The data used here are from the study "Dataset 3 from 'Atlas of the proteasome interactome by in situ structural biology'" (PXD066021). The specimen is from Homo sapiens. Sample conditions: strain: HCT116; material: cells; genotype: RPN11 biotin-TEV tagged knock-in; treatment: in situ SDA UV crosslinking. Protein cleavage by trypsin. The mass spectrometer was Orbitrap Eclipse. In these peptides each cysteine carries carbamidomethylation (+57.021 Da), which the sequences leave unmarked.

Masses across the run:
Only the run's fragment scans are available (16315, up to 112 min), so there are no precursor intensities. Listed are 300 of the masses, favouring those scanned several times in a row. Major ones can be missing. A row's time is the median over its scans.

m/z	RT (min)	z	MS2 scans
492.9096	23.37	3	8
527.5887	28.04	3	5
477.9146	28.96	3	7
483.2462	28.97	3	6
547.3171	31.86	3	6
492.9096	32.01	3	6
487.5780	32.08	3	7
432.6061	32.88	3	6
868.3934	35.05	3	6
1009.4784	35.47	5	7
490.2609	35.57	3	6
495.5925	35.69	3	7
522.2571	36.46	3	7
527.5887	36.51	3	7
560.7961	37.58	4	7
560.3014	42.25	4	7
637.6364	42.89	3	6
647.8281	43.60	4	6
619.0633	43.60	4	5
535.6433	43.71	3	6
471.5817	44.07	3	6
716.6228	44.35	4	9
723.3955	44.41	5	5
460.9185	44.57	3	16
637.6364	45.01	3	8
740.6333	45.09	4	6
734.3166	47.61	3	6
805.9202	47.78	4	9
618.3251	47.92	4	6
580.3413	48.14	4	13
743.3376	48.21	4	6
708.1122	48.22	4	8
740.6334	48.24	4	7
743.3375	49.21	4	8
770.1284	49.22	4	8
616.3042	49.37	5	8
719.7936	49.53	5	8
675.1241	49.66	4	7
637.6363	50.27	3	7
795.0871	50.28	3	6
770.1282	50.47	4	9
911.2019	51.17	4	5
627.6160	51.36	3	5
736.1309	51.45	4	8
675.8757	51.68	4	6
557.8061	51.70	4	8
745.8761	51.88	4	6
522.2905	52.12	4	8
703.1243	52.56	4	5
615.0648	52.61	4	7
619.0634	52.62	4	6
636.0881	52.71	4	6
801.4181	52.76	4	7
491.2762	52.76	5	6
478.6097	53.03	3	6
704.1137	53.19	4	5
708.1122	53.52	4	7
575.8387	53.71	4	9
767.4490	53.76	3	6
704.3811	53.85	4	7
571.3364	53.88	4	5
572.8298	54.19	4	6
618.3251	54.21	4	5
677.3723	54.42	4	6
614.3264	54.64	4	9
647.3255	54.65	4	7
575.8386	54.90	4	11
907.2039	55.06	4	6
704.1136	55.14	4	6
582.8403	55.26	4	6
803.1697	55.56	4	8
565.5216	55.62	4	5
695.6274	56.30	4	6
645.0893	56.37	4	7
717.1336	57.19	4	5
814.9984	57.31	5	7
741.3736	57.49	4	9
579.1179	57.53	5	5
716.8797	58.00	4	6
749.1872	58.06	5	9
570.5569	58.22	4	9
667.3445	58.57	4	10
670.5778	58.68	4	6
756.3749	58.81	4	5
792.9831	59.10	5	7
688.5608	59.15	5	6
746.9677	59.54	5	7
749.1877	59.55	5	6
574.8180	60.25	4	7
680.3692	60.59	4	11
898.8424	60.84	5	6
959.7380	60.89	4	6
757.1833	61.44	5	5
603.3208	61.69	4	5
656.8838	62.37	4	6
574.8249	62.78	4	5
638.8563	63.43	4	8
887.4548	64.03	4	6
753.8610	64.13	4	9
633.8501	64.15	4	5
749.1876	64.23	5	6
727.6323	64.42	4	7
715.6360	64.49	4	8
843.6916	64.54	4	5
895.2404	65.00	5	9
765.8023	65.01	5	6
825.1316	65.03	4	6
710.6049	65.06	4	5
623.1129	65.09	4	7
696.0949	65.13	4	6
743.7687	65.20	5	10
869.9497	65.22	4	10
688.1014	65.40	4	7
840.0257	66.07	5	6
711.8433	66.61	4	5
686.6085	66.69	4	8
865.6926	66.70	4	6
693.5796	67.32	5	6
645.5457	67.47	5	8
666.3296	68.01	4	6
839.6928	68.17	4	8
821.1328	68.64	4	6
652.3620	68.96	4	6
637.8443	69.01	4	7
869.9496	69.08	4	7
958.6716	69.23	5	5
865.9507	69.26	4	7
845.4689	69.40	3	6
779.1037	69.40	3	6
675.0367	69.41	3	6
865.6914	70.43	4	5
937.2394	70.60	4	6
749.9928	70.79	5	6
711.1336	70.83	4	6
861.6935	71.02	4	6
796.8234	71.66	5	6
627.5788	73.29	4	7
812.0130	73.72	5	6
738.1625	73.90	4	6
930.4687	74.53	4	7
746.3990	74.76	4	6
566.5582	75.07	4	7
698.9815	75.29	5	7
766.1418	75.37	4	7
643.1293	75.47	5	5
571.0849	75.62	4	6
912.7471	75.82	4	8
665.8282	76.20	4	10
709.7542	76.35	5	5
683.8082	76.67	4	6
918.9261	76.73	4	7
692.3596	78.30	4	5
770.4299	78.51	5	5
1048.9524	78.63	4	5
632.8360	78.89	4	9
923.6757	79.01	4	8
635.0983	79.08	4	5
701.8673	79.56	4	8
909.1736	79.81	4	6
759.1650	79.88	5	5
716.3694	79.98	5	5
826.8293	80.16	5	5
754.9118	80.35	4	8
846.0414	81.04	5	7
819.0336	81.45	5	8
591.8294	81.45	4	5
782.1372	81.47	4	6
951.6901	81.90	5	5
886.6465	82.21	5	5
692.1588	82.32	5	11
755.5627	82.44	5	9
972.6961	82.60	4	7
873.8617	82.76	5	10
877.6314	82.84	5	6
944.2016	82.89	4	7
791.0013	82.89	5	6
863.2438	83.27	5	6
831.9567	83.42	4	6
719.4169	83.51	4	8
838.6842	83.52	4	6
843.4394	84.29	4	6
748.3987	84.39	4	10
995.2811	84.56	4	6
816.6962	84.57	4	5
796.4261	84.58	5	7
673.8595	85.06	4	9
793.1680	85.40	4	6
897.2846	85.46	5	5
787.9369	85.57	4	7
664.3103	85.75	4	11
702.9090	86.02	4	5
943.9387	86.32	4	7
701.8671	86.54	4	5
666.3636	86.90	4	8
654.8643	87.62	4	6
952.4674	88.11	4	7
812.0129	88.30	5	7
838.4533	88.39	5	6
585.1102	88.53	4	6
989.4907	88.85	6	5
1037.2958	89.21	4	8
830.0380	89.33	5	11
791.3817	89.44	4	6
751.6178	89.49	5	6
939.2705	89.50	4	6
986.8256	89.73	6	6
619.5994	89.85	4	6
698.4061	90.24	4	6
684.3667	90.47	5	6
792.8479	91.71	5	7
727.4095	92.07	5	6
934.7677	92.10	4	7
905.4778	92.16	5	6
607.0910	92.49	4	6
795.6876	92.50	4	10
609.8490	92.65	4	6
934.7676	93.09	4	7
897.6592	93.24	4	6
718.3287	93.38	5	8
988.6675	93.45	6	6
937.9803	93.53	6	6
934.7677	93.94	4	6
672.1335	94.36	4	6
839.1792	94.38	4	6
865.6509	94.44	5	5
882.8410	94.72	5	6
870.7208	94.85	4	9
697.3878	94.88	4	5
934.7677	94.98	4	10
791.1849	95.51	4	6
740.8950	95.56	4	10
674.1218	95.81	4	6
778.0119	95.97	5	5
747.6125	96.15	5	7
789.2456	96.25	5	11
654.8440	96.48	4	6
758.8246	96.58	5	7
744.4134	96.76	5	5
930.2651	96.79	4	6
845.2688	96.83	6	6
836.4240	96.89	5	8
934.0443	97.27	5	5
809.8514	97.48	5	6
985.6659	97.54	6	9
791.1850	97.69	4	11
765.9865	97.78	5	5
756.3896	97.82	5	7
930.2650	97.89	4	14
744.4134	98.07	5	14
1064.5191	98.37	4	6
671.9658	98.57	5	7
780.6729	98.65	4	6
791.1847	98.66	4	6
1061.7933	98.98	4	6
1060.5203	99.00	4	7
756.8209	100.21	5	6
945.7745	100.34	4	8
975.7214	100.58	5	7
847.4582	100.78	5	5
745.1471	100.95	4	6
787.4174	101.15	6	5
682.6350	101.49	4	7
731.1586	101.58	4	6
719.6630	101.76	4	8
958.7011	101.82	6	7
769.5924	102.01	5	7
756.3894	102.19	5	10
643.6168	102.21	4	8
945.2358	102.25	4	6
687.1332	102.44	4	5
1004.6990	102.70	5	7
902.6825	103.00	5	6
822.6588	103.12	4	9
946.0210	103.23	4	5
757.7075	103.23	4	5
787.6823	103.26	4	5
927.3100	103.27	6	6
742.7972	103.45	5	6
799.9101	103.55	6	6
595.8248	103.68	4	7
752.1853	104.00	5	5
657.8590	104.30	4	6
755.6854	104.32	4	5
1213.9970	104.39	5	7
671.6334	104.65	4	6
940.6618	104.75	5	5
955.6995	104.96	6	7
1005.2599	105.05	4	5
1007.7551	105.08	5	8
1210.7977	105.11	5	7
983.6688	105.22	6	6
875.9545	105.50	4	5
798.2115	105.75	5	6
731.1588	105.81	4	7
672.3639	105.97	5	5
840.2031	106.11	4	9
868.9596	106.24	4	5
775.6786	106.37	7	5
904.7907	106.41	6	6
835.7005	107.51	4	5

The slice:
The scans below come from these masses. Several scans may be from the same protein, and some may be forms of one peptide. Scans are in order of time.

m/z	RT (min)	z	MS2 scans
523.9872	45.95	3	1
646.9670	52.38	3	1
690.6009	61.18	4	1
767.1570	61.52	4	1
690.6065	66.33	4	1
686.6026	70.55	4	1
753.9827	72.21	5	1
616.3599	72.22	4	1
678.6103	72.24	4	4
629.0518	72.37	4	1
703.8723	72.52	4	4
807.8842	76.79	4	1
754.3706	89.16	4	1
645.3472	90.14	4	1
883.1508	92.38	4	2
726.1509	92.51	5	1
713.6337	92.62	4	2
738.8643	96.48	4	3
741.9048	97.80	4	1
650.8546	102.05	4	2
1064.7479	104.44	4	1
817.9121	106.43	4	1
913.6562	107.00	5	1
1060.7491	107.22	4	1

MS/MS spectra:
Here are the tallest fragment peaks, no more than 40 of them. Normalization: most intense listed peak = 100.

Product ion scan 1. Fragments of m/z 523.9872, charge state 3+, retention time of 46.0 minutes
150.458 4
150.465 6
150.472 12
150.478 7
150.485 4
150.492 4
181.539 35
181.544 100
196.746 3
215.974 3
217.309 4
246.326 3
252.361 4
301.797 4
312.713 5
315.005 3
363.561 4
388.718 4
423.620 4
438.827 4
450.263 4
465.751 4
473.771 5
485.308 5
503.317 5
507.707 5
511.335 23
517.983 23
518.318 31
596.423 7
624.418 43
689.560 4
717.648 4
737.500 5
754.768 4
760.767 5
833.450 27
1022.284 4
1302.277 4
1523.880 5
Marked peaks: no assignments
Proposed sequence: none found

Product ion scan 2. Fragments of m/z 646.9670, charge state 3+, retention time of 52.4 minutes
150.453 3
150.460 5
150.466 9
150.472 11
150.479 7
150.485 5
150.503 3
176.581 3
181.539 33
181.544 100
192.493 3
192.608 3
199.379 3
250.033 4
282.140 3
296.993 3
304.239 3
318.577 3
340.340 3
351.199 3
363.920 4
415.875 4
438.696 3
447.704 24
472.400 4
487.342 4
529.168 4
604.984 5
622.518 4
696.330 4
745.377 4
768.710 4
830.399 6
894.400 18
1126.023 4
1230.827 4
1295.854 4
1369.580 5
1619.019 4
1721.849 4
Marked peaks:
y8	894.400
y8²⁺	447.704
b7	696.330
y8-CH4SO	830.399
Proposed sequence: PQEGGQVYSVPM[Oxidation]GGMMVR - 20%; alternatively PQEGGQVYSVPMGGMM[Oxidation]VR - 10%; alternatively PQEGGQVYSVPMGGM[Oxidation]MVR - 10%

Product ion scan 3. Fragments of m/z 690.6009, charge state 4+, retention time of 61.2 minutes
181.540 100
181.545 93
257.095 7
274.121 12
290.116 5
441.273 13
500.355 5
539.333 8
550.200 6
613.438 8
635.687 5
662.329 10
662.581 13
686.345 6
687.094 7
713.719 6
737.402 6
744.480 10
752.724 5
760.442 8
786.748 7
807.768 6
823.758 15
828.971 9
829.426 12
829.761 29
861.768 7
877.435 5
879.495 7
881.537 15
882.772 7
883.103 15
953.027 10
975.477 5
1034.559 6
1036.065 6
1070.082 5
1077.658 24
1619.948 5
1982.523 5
Marked peaks:
y4	500.355
y5 +I	613.438
y6 +M	744.480
y7 +H	881.537
y7²⁺	441.273
y9 +PV	1077.658
y9²⁺	539.333
y13²⁺	760.442
y14²⁺ +H	828.971
y15²⁺ +T	879.495
y16²⁺ +F	953.027
y16³⁺	635.687
y17²⁺ +Y	1034.559
y18²⁺ +A	1070.082
y18³⁺	713.719
y19³⁺ +A	737.402
y21³⁺ +EM[Oxidation]	829.426
y22³⁺ +C	882.772
y22⁴⁺	662.329
b2 +IC	274.121
b4 +EM[Oxidation]	550.200
precursor-NH3⁴⁺	686.345
int. M[Oxidation]AA	290.116
y22⁴⁺+i	662.581
y21³⁺+i	829.761
y22³⁺+i	883.103
Proposed sequence: ICEM[Oxidation]AAYFTHSNLQPVHMILVLR - 99%

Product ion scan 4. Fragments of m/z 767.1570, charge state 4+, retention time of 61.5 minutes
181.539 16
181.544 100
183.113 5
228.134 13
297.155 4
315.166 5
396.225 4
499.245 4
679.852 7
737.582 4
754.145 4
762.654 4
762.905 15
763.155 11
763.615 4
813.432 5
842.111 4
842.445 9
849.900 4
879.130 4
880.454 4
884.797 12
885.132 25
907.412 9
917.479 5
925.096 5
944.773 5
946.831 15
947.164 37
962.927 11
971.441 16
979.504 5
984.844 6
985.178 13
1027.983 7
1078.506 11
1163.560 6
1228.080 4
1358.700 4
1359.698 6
Marked peaks:
y23³⁺	842.111
y24³⁺ +Q	884.797
y26³⁺ +SV	946.831
y27³⁺ +N	984.844
b2 +LN	228.134
b3 +S	315.166
b12	1358.700
b12²⁺	679.852
b3-H2O	297.155
b4-H2O	396.225
precursor-H2O⁴⁺	762.654
precursor-NH3⁴⁺	762.905
precursor-NH3⁴⁺+i	763.155
y23³⁺+i	842.445
y24³⁺+i	885.132
y26³⁺+i	947.164
y27³⁺+i	985.178
b12+i	1359.698
Proposed sequence: LNSVQSSERPLFLVHPIEGSTTVFHSLA - 90%

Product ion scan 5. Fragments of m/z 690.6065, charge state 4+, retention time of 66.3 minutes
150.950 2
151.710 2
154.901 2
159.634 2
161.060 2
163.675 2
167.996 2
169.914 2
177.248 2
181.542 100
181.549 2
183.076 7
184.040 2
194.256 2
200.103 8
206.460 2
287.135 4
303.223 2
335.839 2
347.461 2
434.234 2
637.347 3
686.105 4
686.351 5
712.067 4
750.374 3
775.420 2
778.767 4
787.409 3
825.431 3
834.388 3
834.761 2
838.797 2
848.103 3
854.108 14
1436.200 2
Marked peaks: no assignments
Proposed sequence: unassigned

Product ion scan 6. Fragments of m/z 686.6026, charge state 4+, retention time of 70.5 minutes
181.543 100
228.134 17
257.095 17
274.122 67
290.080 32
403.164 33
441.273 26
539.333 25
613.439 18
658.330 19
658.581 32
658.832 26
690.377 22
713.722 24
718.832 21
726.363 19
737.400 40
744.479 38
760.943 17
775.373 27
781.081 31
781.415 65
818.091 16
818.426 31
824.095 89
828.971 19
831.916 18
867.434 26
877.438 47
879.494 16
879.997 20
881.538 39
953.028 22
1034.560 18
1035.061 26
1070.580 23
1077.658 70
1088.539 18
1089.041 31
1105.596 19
Against scan 3, the neutral mass is about 15.99 Da lighter. The peaks in common include that scan's y9, y9²⁺, y14²⁺, y15²⁺, y16²⁺, y17²⁺, y18³⁺ and y19³⁺. Moved by the same mass, divided by the ion's charge: that scan's y21³⁺ to 824.095, y22³⁺ to 877.438, y22⁴⁺ to 658.330.
Marked peaks:
y5	613.439
y6 +M	744.479
y7 +H	881.538
y7²⁺	441.273
y9 +PV	1077.658
y9²⁺	539.333
y14²⁺	828.971
y15²⁺ +T	879.494
y16²⁺ +F	953.028
y17²⁺ +Y	1034.560
y18³⁺ +A	713.722
y19²⁺ +A	1105.596
y19³⁺	737.400
y20³⁺ +M	781.081
y21³⁺ +E	824.095
y22³⁺ +C	877.438
y22⁴⁺	658.330
b2 +IC	274.122
b3 +E	403.164
int. NL	228.134
int. CE	290.080
y22⁴⁺+i	658.581
y22⁴⁺+2i	658.832
y20³⁺+i	781.415
y15²⁺+i	879.997
y17²⁺+i	1035.061
Proposed sequence: ICEMAAYFTHSNLQPVHMILVLR - 99%

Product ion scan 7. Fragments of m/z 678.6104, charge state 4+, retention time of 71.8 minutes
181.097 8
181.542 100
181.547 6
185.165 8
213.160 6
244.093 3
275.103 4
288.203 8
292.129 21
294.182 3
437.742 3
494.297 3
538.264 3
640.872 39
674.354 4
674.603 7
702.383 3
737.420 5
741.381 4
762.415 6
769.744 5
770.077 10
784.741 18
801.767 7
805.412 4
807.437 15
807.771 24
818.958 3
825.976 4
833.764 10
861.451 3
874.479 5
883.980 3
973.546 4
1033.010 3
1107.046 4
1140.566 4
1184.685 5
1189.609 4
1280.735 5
Marked peaks:
y2 +FK	294.182
y4 +SL	494.297
y7 +TAA	737.420
y8 +H	874.479
y8²⁺	437.742
y9 +V	973.546
y12 +PPL	1280.735
y12²⁺	640.872
y14²⁺ +NE	762.415
y15²⁺ +L	818.958
y21³⁺	769.744
y22³⁺ +L	807.437
b2 +YQ	292.129
b9²⁺	538.264
b2-NH3	275.103
precursor-NH3⁴⁺	674.354
precursor-NH3⁴⁺+i	674.603
y21³⁺+i	770.077
y22³⁺+i	807.771
Proposed sequence: YQLGFHSIELNEPPLVHTAASLFK - 90%

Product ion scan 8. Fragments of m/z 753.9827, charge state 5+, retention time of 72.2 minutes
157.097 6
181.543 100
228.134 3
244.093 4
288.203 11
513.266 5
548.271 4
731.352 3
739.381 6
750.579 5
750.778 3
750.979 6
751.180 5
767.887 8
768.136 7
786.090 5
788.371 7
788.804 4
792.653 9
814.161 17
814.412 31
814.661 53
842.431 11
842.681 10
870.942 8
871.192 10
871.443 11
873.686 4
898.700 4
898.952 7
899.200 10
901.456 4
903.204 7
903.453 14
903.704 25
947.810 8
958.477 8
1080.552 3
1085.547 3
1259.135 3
Marked peaks:
y2 +LR	288.203
y6	731.352
y7 +G	788.371
y8 +I	901.456
y9 +G	958.477
y10²⁺ +H	548.271
y21³⁺	786.090
b2 +GV	157.097
b5 +ENI	513.266
precursor-NH3⁵⁺	750.579
precursor-NH3⁵⁺+i	750.778
precursor-NH3⁵⁺+2i	750.979
precursor-NH3⁵⁺+3i	751.180
Proposed sequence: GVENISVDIHCGEPLQIDHLVFVVHGIGPACDLR - 90%

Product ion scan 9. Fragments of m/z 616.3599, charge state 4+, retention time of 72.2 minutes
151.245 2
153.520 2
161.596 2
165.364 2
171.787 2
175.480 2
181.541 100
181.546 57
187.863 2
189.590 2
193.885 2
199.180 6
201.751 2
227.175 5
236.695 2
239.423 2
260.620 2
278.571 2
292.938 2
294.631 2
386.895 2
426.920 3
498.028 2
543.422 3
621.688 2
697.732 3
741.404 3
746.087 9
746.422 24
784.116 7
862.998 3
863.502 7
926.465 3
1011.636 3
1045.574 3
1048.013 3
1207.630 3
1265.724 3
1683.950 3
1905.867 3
Marked peaks: no assignments
Proposed sequence: no peptide assigned

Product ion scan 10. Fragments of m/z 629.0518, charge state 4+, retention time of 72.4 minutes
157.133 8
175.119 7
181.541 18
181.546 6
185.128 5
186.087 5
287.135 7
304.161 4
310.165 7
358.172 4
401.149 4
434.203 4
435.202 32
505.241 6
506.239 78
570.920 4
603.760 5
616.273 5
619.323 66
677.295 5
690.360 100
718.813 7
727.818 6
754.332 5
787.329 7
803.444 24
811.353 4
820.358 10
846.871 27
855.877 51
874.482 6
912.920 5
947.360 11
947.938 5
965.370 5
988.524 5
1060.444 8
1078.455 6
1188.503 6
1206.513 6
Marked peaks:
y1 +R	175.119
y2 +E	304.161
y3 +M	435.202
y4 +A	506.239
y5 +L	619.323
y5²⁺	310.165
y6 +A	690.360
y7 +L	803.444
y8 +A	874.482
y9 +N	988.524
b8	965.370
b9 +L	1078.455
b10 +Q	1206.513
b10²⁺	603.760
b11²⁺ +F	677.295
b12²⁺ +T	727.818
b14²⁺ +AN	820.358
b15²⁺ +A	855.877
b17²⁺ +LA	947.938
y2-NH3	287.135
b4-H2O	401.149
b7-H2O	787.329
b8-H2O	947.360
b9-H2O	1060.444
b10-H2O	1188.503
b12-H2O²⁺	718.813
b13-H2O²⁺	754.332
b14-H2O²⁺	811.353
b15-H2O²⁺	846.871
int. AL-CO	157.133
int. AL	185.128
int. AN	186.087
int. TANA	358.172
int. FTAN	434.203
Proposed sequence: EGMTKEECLQFTANALALAMER - 99%

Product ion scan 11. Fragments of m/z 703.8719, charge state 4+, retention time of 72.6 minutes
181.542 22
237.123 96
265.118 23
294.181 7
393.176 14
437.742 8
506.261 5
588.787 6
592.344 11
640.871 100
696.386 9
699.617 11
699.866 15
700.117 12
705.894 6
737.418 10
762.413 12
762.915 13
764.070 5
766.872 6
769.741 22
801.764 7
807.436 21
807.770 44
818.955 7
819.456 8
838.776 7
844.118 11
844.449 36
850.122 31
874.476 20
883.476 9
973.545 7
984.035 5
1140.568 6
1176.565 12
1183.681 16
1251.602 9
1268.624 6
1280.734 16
Compared with scan 7, this peptide measures about 101.05 Da heavier. Shared peaks include that scan's y8²⁺, y9, y12, y12²⁺, y14²⁺, y15²⁺, y21³⁺ and y22³⁺. Shifted by that mass, divided by the ion's charge: that scan's b2 to 393.176 (b3 here), b9²⁺ to 588.787 (b10²⁺ here).
Marked peaks:
y2 +FK	294.181
y7	737.418
y8 +H	874.476
y8²⁺	437.742
y9 +V	973.545
y11 +PL	1183.681
y11²⁺	592.344
y12 +P	1280.734
y12²⁺	640.871
y14²⁺ +NE	762.413
y15²⁺ +L	818.955
y16²⁺ +E	883.476
y21³⁺	769.741
y22³⁺ +L	807.436
y23³⁺ +Q	850.122
b2 +TY	265.118
b3 +Q	393.176
b4 +L	506.261
b10	1176.565
b10²⁺	588.787
b13²⁺ +LNE	766.872
y13-H2O²⁺	696.386
a2	237.123
precursor-NH3⁴⁺	699.617
precursor-NH3⁴⁺+i	699.866
precursor-NH3⁴⁺+2i	700.117
y14²⁺+i	762.915
y22³⁺+i	807.770
y15²⁺+i	819.456
Proposed sequence: TYQLGFHSIELNEPPLVHTAASLFK - 99%

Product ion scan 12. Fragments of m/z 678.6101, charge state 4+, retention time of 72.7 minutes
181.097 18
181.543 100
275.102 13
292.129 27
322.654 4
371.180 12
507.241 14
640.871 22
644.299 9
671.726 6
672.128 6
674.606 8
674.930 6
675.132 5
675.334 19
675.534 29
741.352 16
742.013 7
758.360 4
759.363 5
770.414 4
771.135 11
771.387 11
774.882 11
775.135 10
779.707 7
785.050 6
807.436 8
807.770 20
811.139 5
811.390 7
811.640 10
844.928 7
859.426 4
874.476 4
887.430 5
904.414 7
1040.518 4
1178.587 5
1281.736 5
The same precursor as scan 7. Recurring here: that scan's b2, y8, y12²⁺ and y22³⁺.
Marked peaks:
y8	874.476
y12²⁺	640.871
y22³⁺	807.436
b2 +YQ	292.129
b2-NH3	275.102
y22³⁺+i	807.770
Proposed sequence: YQLGFHSIELNEPPLVHTAASLFK - 60%

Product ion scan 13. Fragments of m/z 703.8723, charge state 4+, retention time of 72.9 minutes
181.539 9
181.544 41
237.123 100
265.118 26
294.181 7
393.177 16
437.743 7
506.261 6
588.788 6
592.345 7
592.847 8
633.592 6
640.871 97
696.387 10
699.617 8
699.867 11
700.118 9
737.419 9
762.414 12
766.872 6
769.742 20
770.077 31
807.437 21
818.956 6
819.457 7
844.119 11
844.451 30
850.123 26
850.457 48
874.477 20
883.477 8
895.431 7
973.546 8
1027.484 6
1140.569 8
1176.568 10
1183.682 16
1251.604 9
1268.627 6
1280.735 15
Same precursor as scan 11 and at about the same time. Recurring here: scan 11's y12, y12²⁺, y14²⁺, y15²⁺, y16²⁺, y21³⁺, y22³⁺ and y23³⁺.
Marked peaks:
y2 +FK	294.181
y7	737.419
y8 +H	874.477
y8²⁺	437.743
y9 +V	973.546
y11 +PL	1183.682
y11²⁺	592.345
y12 +P	1280.735
y12²⁺	640.871
y14²⁺ +NE	762.414
y15²⁺ +L	818.956
y16²⁺ +E	883.477
y21³⁺	769.742
y22³⁺ +L	807.437
y23³⁺ +Q	850.123
b2 +TY	265.118
b3 +Q	393.177
b4 +L	506.261
b10	1176.568
b10²⁺	588.788
b13²⁺ +LNE	766.872
y13-H2O²⁺	696.387
a2	237.123
precursor-NH3⁴⁺	699.617
y11²⁺+i	592.847
precursor-NH3⁴⁺+i	699.867
precursor-NH3⁴⁺+2i	700.118
y21³⁺+i	770.077
y15²⁺+i	819.457
y23³⁺+i	850.457
Proposed sequence: TYQLGFHSIELNEPPLVHTAASLFK - 99%

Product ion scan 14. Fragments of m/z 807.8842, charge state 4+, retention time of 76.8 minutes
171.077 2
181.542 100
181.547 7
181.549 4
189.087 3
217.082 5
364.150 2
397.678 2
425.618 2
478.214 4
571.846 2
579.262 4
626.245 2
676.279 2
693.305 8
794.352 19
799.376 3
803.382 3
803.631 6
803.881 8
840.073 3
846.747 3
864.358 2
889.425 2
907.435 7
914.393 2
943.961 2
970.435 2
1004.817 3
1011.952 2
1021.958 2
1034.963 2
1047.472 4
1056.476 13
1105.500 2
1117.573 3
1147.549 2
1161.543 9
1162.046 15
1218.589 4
Marked peaks:
y4	478.214
y5 +T	579.262
y6 +N	693.305
y7 +T	794.352
y7²⁺	397.678
y8 +L	907.435
y10 +PL	1117.573
y25³⁺	1004.817
b2 +SE	217.082
b3 +F	364.150
b13²⁺	864.358
b15²⁺ +VL	970.435
b17²⁺ +TA	1056.476
b19²⁺ +PL	1161.543
y6-NH3	676.279
y8-H2O	889.425
b16-H2O²⁺	1011.952
b17-H2O²⁺	1047.472
a2	189.087
precursor-H2O⁴⁺	803.382
precursor-NH3⁴⁺	803.631
precursor-NH3⁴⁺+i	803.881
b19²⁺+i	1162.046
Proposed sequence: SEFLNFFYNHCMHVLTAPLLTNTSEDK - 90%

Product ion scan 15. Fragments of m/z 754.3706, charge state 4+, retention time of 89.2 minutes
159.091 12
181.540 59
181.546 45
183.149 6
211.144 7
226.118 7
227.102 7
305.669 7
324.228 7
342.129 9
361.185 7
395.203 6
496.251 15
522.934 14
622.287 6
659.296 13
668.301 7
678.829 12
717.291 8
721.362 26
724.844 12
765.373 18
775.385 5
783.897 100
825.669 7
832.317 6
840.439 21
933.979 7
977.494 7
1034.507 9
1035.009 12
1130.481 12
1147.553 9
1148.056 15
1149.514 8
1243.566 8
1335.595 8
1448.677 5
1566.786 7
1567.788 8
Marked peaks:
y5	717.291
y6 +D	832.317
y9 +NAI	1130.481
y10 +I	1243.566
y10²⁺	622.287
y11²⁺ +L	678.829
y13 +PL	1566.786
y13²⁺	783.897
y13³⁺	522.934
y14²⁺ +I	840.439
y17²⁺ +DSW	1034.507
y19²⁺ +PE	1147.553
y19³⁺	765.373
b4	395.203
b5 +T	496.251
b7 +PQ	721.362
b7²⁺	361.185
b11	1149.514
b12 +W	1335.595
b12²⁺	668.301
b13 +I	1448.677
b13²⁺	724.844
y13-NH3²⁺	775.385
b12-H2O²⁺	659.296
int. IP-CO	183.149
int. IP	211.144
int. PQ	226.118
int. PE	227.102
int. IPL	324.228
int. PED	342.129
imm W	159.091
y17²⁺+i	1035.009
y19²⁺+i	1148.056
y13+i	1567.788
Proposed sequence: ASHVTPQPEDSWIPLLINAIDHCMNR - 90%

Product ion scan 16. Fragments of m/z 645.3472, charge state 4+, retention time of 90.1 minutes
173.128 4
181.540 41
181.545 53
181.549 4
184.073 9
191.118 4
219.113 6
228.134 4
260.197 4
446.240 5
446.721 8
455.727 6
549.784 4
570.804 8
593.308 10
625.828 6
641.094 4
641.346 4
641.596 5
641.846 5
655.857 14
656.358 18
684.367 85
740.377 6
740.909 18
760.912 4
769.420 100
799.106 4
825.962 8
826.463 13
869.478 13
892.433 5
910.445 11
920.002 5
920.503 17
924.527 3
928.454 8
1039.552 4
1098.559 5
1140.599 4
Marked peaks:
y2 +LK	260.197
y7	924.527
y8 +D	1039.552
y9 +T	1140.599
y9²⁺	570.804
y11²⁺ +GL	655.857
y12²⁺ +G	684.367
y13²⁺ +L	740.909
y14²⁺ +G	769.420
y15²⁺ +I	825.962
y16²⁺ +S	869.478
y17²⁺ +T	920.002
b2 +FA	219.113
b4 +IN	446.240
b5 +F	593.308
b6 +F	740.377
b8 +TS	928.454
b10 +IG	1098.559
y14-NH3²⁺	760.912
b8-H2O	910.445
a2	191.118
precursor-NH3⁴⁺	641.094
int. IN	228.134
precursor-NH3⁴⁺+i	641.346
precursor-NH3⁴⁺+2i	641.596
precursor-NH3⁴⁺+3i	641.846
y11²⁺+i	656.358
y15²⁺+i	826.463
Proposed sequence: FAINFFTSIGLGGLTDELREHLK - 99%

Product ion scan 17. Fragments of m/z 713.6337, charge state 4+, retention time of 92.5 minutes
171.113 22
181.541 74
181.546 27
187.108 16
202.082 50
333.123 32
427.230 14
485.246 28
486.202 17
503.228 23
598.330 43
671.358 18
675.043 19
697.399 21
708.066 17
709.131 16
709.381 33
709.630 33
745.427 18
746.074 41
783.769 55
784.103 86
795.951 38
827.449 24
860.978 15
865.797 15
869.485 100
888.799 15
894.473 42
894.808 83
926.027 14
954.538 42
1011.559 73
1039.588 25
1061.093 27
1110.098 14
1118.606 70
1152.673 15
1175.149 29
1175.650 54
Marked peaks:
y4	485.246
y5 +L	598.330
y6 +V	697.399
y9 +TQL	1039.588
y10 +I	1152.673
y13²⁺ +LSH	745.427
y14²⁺ +T	795.951
y15²⁺ +F	869.485
y16²⁺ +L	926.027
y17²⁺ +G	954.538
y18²⁺ +N	1011.559
y19²⁺ +V	1061.093
y20²⁺ +D	1118.606
y20³⁺	746.074
y21²⁺ +L	1175.149
y21³⁺	783.769
y22³⁺ +M	827.449
y24³⁺ +SN	894.473
b2 +GI	171.113
b5 +SNM	503.228
y15-NH3²⁺	860.978
y20-NH3²⁺	1110.098
b5-NH3	486.202
precursor-H2O⁴⁺	709.131
precursor-NH3⁴⁺	709.381
int. SN	202.082
int. SNM	333.123
precursor-NH3⁴⁺+i	709.630
y21³⁺+i	784.103
y24³⁺+i	894.808
y21²⁺+i	1175.650
Proposed sequence: GISNMLDVNGLFTLSHITQLVLSHNK - 99%

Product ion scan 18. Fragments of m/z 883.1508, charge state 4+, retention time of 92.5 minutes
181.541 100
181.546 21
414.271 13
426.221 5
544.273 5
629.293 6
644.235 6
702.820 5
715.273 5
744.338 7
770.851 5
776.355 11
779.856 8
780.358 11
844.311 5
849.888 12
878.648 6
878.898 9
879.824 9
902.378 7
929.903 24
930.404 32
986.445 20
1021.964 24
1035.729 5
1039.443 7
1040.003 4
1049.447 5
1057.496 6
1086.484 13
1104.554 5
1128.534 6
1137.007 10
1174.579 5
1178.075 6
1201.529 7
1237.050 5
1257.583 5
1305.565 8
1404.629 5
Marked peaks:
y3 +HNR	426.221
y7	902.378
y8 +F	1049.447
y10 +QQ	1305.565
y11 +V	1404.629
y11²⁺	702.820
y12²⁺ +F	776.355
y13²⁺ +F	849.888
y14²⁺ +C	929.903
y15²⁺ +I	986.445
y16²⁺ +A	1021.964
y17²⁺ +E	1086.484
y18²⁺ +T	1137.007
y19²⁺ +E	1201.529
y20²⁺ +A	1237.050
y26³⁺	1039.443
b4	414.271
b10	1057.496
b11 +A	1128.534
b12 +E	1257.583
b12²⁺	629.293
b14²⁺ +TE	744.338
b15²⁺ +A	779.856
b15-H2O²⁺	770.851
precursor-H2O⁴⁺	878.648
precursor-NH3⁴⁺	878.898
int. PGCEAE	644.235
b15²⁺+i	780.358
y14²⁺+i	930.404
Proposed sequence: AKLTPGCEAEAETEAICFFVQQFTDMEHNR - 99%

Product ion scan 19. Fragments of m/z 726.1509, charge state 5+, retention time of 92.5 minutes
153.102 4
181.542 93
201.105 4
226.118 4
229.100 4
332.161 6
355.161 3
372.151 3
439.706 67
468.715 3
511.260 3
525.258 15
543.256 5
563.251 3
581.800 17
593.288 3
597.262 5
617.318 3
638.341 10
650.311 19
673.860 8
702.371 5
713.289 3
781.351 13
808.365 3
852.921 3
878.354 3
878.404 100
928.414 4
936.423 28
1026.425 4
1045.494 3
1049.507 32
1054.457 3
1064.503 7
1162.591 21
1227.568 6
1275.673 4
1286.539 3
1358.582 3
Marked peaks:
y5	593.288
y6 +G	650.311
y7 +M	781.351
y8 +P	878.404
y8²⁺	439.706
y10 +SV	1064.503
y11 +Y	1227.568
b6	808.365
b8 +AG	936.423
b8²⁺	468.715
b9 +I	1049.507
b9²⁺	525.258
b10 +I	1162.591
b10²⁺	581.800
b11 +I	1275.673
b11²⁺	638.341
b12²⁺ +A	673.860
b13²⁺ +G	702.371
b15²⁺ +WD	852.921
int. PM-CO	201.105
int. PQ	226.118
int. PM	229.100
int. PQE	355.161
int. QEGG	372.151
int. PQEGGQ	597.262
Proposed sequence: YREDLMAGIIIAGWDPQEGGQVYSVPMGGMMVR - 90%

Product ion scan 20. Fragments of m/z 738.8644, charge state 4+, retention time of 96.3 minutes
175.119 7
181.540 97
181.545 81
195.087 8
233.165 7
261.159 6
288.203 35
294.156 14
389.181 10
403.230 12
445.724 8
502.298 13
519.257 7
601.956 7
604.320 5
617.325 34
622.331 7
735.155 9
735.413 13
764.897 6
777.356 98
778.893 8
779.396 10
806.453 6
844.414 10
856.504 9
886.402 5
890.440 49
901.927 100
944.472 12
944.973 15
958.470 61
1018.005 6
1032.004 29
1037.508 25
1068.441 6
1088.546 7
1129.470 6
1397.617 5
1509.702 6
Marked peaks:
y1 +R	175.119
y2 +I	288.203
y3 +D	403.230
y4 +V	502.298
y5 +D	617.325
y6 +C	777.356
y6²⁺	389.181
y7 +L	890.440
y7²⁺	445.724
y8 +F	1037.508
y8²⁺	519.257
b2 +GH	195.087
b3 +V	294.156
b6 +ISQ	622.331
b7 +I	735.413
b8 +A	806.453
b15²⁺	778.893
b16²⁺ +M	844.414
b17²⁺ +D	901.927
b18²⁺ +I	958.470
b19²⁺ +F	1032.004
b20²⁺ +L	1088.546
b6-H2O	604.320
int. IF-CO	233.165
int. IF	261.159
b15²⁺+i	779.396
Proposed sequence: GHVISQIAQEAGHDLMDIFLCDVDIR - 99%

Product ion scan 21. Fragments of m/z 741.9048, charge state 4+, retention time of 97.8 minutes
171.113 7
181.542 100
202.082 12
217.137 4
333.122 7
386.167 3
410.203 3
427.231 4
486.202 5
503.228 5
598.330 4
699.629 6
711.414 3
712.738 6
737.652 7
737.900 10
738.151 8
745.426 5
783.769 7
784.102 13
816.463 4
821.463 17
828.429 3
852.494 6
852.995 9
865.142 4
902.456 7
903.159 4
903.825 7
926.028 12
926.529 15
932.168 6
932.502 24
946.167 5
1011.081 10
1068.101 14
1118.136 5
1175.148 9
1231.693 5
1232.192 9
Against scan 17, the neutral mass is about 113.08 Da heavier. Shared peaks include scan 17's b2 and b5. Shifted by that mass, divided by the ion's charge: that scan's y4 to 598.330 (y5 here), y5 to 711.414 (y6 here), y14²⁺ to 852.494 (y15²⁺ here), y15²⁺ to 926.028 (y16²⁺ here), y17²⁺ to 1011.081 (y18²⁺ here).
Marked peaks:
y5	598.330
y6 +L	711.414
y13²⁺	745.426
y15²⁺ +TL	852.494
y16²⁺ +F	926.028
y18²⁺ +GL	1011.081
y19²⁺ +N	1068.101
y21²⁺ +DV	1175.148
y21³⁺	783.769
y22²⁺ +L	1231.693
y22³⁺	821.463
y23³⁺ +M	865.142
y24³⁺ +N	903.159
y25³⁺ +S	932.168
b2 +GI	171.113
b5 +SNM	503.228
b5-NH3	486.202
precursor-NH3⁴⁺	737.652
int. SNM	333.122
int. DVNG	386.167
precursor-NH3⁴⁺+i	737.900
precursor-NH3⁴⁺+2i	738.151
y21³⁺+i	784.102
y15²⁺+i	852.995
y16²⁺+i	926.529
y22²⁺+i	1232.192
Proposed sequence: GISNMLDVNGLFTLSHITQLVLSHNKL - 90%

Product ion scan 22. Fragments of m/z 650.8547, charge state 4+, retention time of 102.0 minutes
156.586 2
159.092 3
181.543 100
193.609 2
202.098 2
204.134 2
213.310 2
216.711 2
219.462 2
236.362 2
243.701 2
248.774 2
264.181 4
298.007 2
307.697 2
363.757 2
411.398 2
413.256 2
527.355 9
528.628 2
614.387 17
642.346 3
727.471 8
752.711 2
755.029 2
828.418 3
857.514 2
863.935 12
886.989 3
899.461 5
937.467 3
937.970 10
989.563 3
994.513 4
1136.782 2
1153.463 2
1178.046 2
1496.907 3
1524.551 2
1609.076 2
Marked peaks:
y2 +GK	204.134
y5 +PLL	527.355
y5²⁺	264.181
y6 +S	614.387
y6²⁺	307.697
y7 +L	727.471
y9 +DF	989.563
y16²⁺	886.989
b6	642.346
b7 +W	828.418
b8 +A	899.461
b15²⁺	863.935
b16²⁺ +F	937.467
y8-NH3	857.514
imm W	159.092
Proposed sequence: KVEGDIWALQKDVEDFLSPLLGK - 90%

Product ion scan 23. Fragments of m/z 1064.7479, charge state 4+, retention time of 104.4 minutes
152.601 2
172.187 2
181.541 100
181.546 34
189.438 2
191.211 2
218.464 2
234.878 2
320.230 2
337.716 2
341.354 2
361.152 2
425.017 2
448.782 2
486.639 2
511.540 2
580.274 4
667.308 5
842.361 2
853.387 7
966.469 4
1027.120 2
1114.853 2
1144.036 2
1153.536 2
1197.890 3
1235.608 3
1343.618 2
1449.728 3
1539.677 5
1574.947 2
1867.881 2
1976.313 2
Marked peaks:
y5	580.274
y6 +S	667.308
y7 +W	853.387
y8 +I	966.469
b26²⁺	1539.677
Proposed sequence: SCAETGVELMRPYLHEFLTSAYEDYDIVIWSATNM[Oxidation]K - 60%

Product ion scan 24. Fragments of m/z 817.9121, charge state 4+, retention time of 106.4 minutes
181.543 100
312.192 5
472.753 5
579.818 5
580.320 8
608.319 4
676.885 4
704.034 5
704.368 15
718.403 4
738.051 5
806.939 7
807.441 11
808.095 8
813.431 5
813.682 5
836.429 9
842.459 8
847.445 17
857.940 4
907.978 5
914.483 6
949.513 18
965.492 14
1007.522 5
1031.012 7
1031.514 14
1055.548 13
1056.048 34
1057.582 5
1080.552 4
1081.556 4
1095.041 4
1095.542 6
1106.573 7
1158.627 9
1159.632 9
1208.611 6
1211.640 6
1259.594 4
Marked peaks:
y13²⁺	806.939
y14²⁺ +A	842.459
y15²⁺ +M	907.978
y16²⁺ +D	965.492
y17²⁺ +M	1031.012
y18²⁺ +Q	1095.041
b5	608.319
b7 +LD	836.429
b8 +L	949.513
b9 +M	1080.552
b10 +Q	1208.611
a5	580.320
y13²⁺+i	807.441
y17²⁺+i	1031.514
b9+i	1081.556
y18²⁺+i	1095.542
Proposed sequence: [Gln->pyro-Glu]-QIFHVLDLMQMDMANFTIMSLRPHLQR - 90%
Probably co-isolated: IRFPGFEPLTPWILDLLGHYAVMNNPTR/4 at m/z 817.68, with b6 718.403, b7 847.445, b9 1057.582, b10 1158.627, y11 1259.594

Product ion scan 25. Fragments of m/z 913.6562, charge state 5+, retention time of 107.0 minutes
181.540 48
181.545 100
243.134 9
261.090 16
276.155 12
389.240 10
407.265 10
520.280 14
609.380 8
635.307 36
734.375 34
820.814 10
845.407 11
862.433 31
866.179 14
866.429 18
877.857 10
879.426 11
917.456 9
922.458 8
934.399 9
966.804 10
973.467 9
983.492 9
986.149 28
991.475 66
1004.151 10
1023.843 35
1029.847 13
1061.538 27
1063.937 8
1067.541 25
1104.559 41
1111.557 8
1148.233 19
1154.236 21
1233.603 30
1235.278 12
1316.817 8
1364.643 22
Marked peaks: no assignments
Proposed sequence: unknown

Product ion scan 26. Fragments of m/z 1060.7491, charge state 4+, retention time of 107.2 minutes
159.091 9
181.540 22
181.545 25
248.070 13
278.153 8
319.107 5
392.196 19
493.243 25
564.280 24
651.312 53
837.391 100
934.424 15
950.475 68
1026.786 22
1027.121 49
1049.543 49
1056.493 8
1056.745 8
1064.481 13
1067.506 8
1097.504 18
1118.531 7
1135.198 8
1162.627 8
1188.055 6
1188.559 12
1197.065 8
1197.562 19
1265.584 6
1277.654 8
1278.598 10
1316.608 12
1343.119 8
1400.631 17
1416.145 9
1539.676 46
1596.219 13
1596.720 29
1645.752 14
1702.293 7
Marked peaks:
y2 +MK	278.153
y3 +N	392.196
y4 +T	493.243
y5 +A	564.280
y6 +S	651.312
y7 +W	837.391
y8 +I	950.475
y9 +V	1049.543
y10 +I	1162.627
y11 +D	1277.654
b2 +SC	248.070
b3 +A	319.107
b18²⁺	1067.506
b21²⁺ +TSA	1197.065
b22²⁺ +Y	1278.598
b23²⁺ +E	1343.119
b24²⁺ +D	1400.631
b26²⁺ +YD	1539.676
b26³⁺	1026.786
b27²⁺ +I	1596.219
b27³⁺	1064.481
b28²⁺ +V	1645.752
b28³⁺	1097.504
b29²⁺ +I	1702.293
b29³⁺	1135.198
b21-H2O²⁺	1188.055
b21-NH3²⁺	1188.559
precursor-NH3⁴⁺	1056.493
imm W	159.091
b26³⁺+i	1027.121
precursor-NH3⁴⁺+i	1056.745
b21²⁺+i	1197.562
b27²⁺+i	1596.720
Proposed sequence: SCAETGVELMRPYLHEFLTSAYEDYDIVIWSATNMK - 90%

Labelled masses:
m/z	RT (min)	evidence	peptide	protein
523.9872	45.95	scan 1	not assigned	-
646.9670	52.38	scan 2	PQEGGQVYSVPM[Oxidation]GGMMVR (only a guess)	PSMB6, if the peptide is right
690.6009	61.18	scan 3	ICEM[Oxidation]AAYFTHSNLQPVHMILVLR	COPA
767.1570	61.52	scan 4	LNSVQSSERPLFLVHPIEGSTTVFHSLA	FASN
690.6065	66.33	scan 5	not assigned	-
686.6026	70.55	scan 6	ICEMAAYFTHSNLQPVHMILVLR	COPA
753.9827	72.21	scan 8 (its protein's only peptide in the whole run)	GVENISVDIHCGEPLQIDHLVFVVHGIGPACDLR	DDHD2 (rests on one peptide)
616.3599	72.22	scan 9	not assigned	-
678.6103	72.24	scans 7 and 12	YQLGFHSIELNEPPLVHTAASLFK	PSMB6
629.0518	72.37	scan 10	EGMTKEECLQFTANALALAMER	PSMB6
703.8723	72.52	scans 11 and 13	TYQLGFHSIELNEPPLVHTAASLFK	PSMB6
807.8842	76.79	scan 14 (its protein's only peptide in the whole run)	SEFLNFFYNHCMHVLTAPLLTNTSEDK	PPP4R3B (rests on one peptide)
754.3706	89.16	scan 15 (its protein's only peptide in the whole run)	ASHVTPQPEDSWIPLLINAIDHCMNR	CCNDBP1 (rests on one peptide)
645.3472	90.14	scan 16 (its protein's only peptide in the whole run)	FAINFFTSIGLGGLTDELREHLK	CWC22 (rests on one peptide)
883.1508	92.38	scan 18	AKLTPGCEAEAETEAICFFVQQFTDMEHNR	FASN
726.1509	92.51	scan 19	YREDLMAGIIIAGWDPQEGGQVYSVPMGGMMVR	PSMB6
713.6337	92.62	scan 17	GISNMLDVNGLFTLSHITQLVLSHNK	RSU1
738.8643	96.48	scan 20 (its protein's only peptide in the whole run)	GHVISQIAQEAGHDLMDIFLCDVDIR	ERAL1 (rests on one peptide)
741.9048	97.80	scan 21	GISNMLDVNGLFTLSHITQLVLSHNKL	RSU1
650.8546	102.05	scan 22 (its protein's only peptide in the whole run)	KVEGDIWALQKDVEDFLSPLLGK	MRPL49 (rests on one peptide)
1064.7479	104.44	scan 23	SCAETGVELMRPYLHEFLTSAYEDYDIVIWSATNM[Oxidation]K (uncertain)	UBLCP1, if the peptide is right
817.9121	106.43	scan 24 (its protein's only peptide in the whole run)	[Gln->pyro-Glu]-QIFHVLDLMQMDMANFTIMSLRPHLQR	TCP11L2 (rests on one peptide)
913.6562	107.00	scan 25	not assigned	-
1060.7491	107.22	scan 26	SCAETGVELMRPYLHEFLTSAYEDYDIVIWSATNMK	UBLCP1

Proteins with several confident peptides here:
- Scans 4 and 18: 2 peptides of Fatty acid synthase (FASN, P49327). These scans cover residues 2234-2261 and 2353-2382 of its 2511 residues.
- Scans 7, 10, 11, 13 and 19: 4 peptides of Proteasome subunit beta type-6 (PSMB6, P28072). These scans cover residues 94-118, 124-156 and 179-200 of its 239 residues. Scans 2 and 12 may belong here too.
- Scans 17 and 21: 2 peptides of Ras suppressor protein 1 (RSU1, Q15404). These scans cover residues 26-52 of its 277 residues.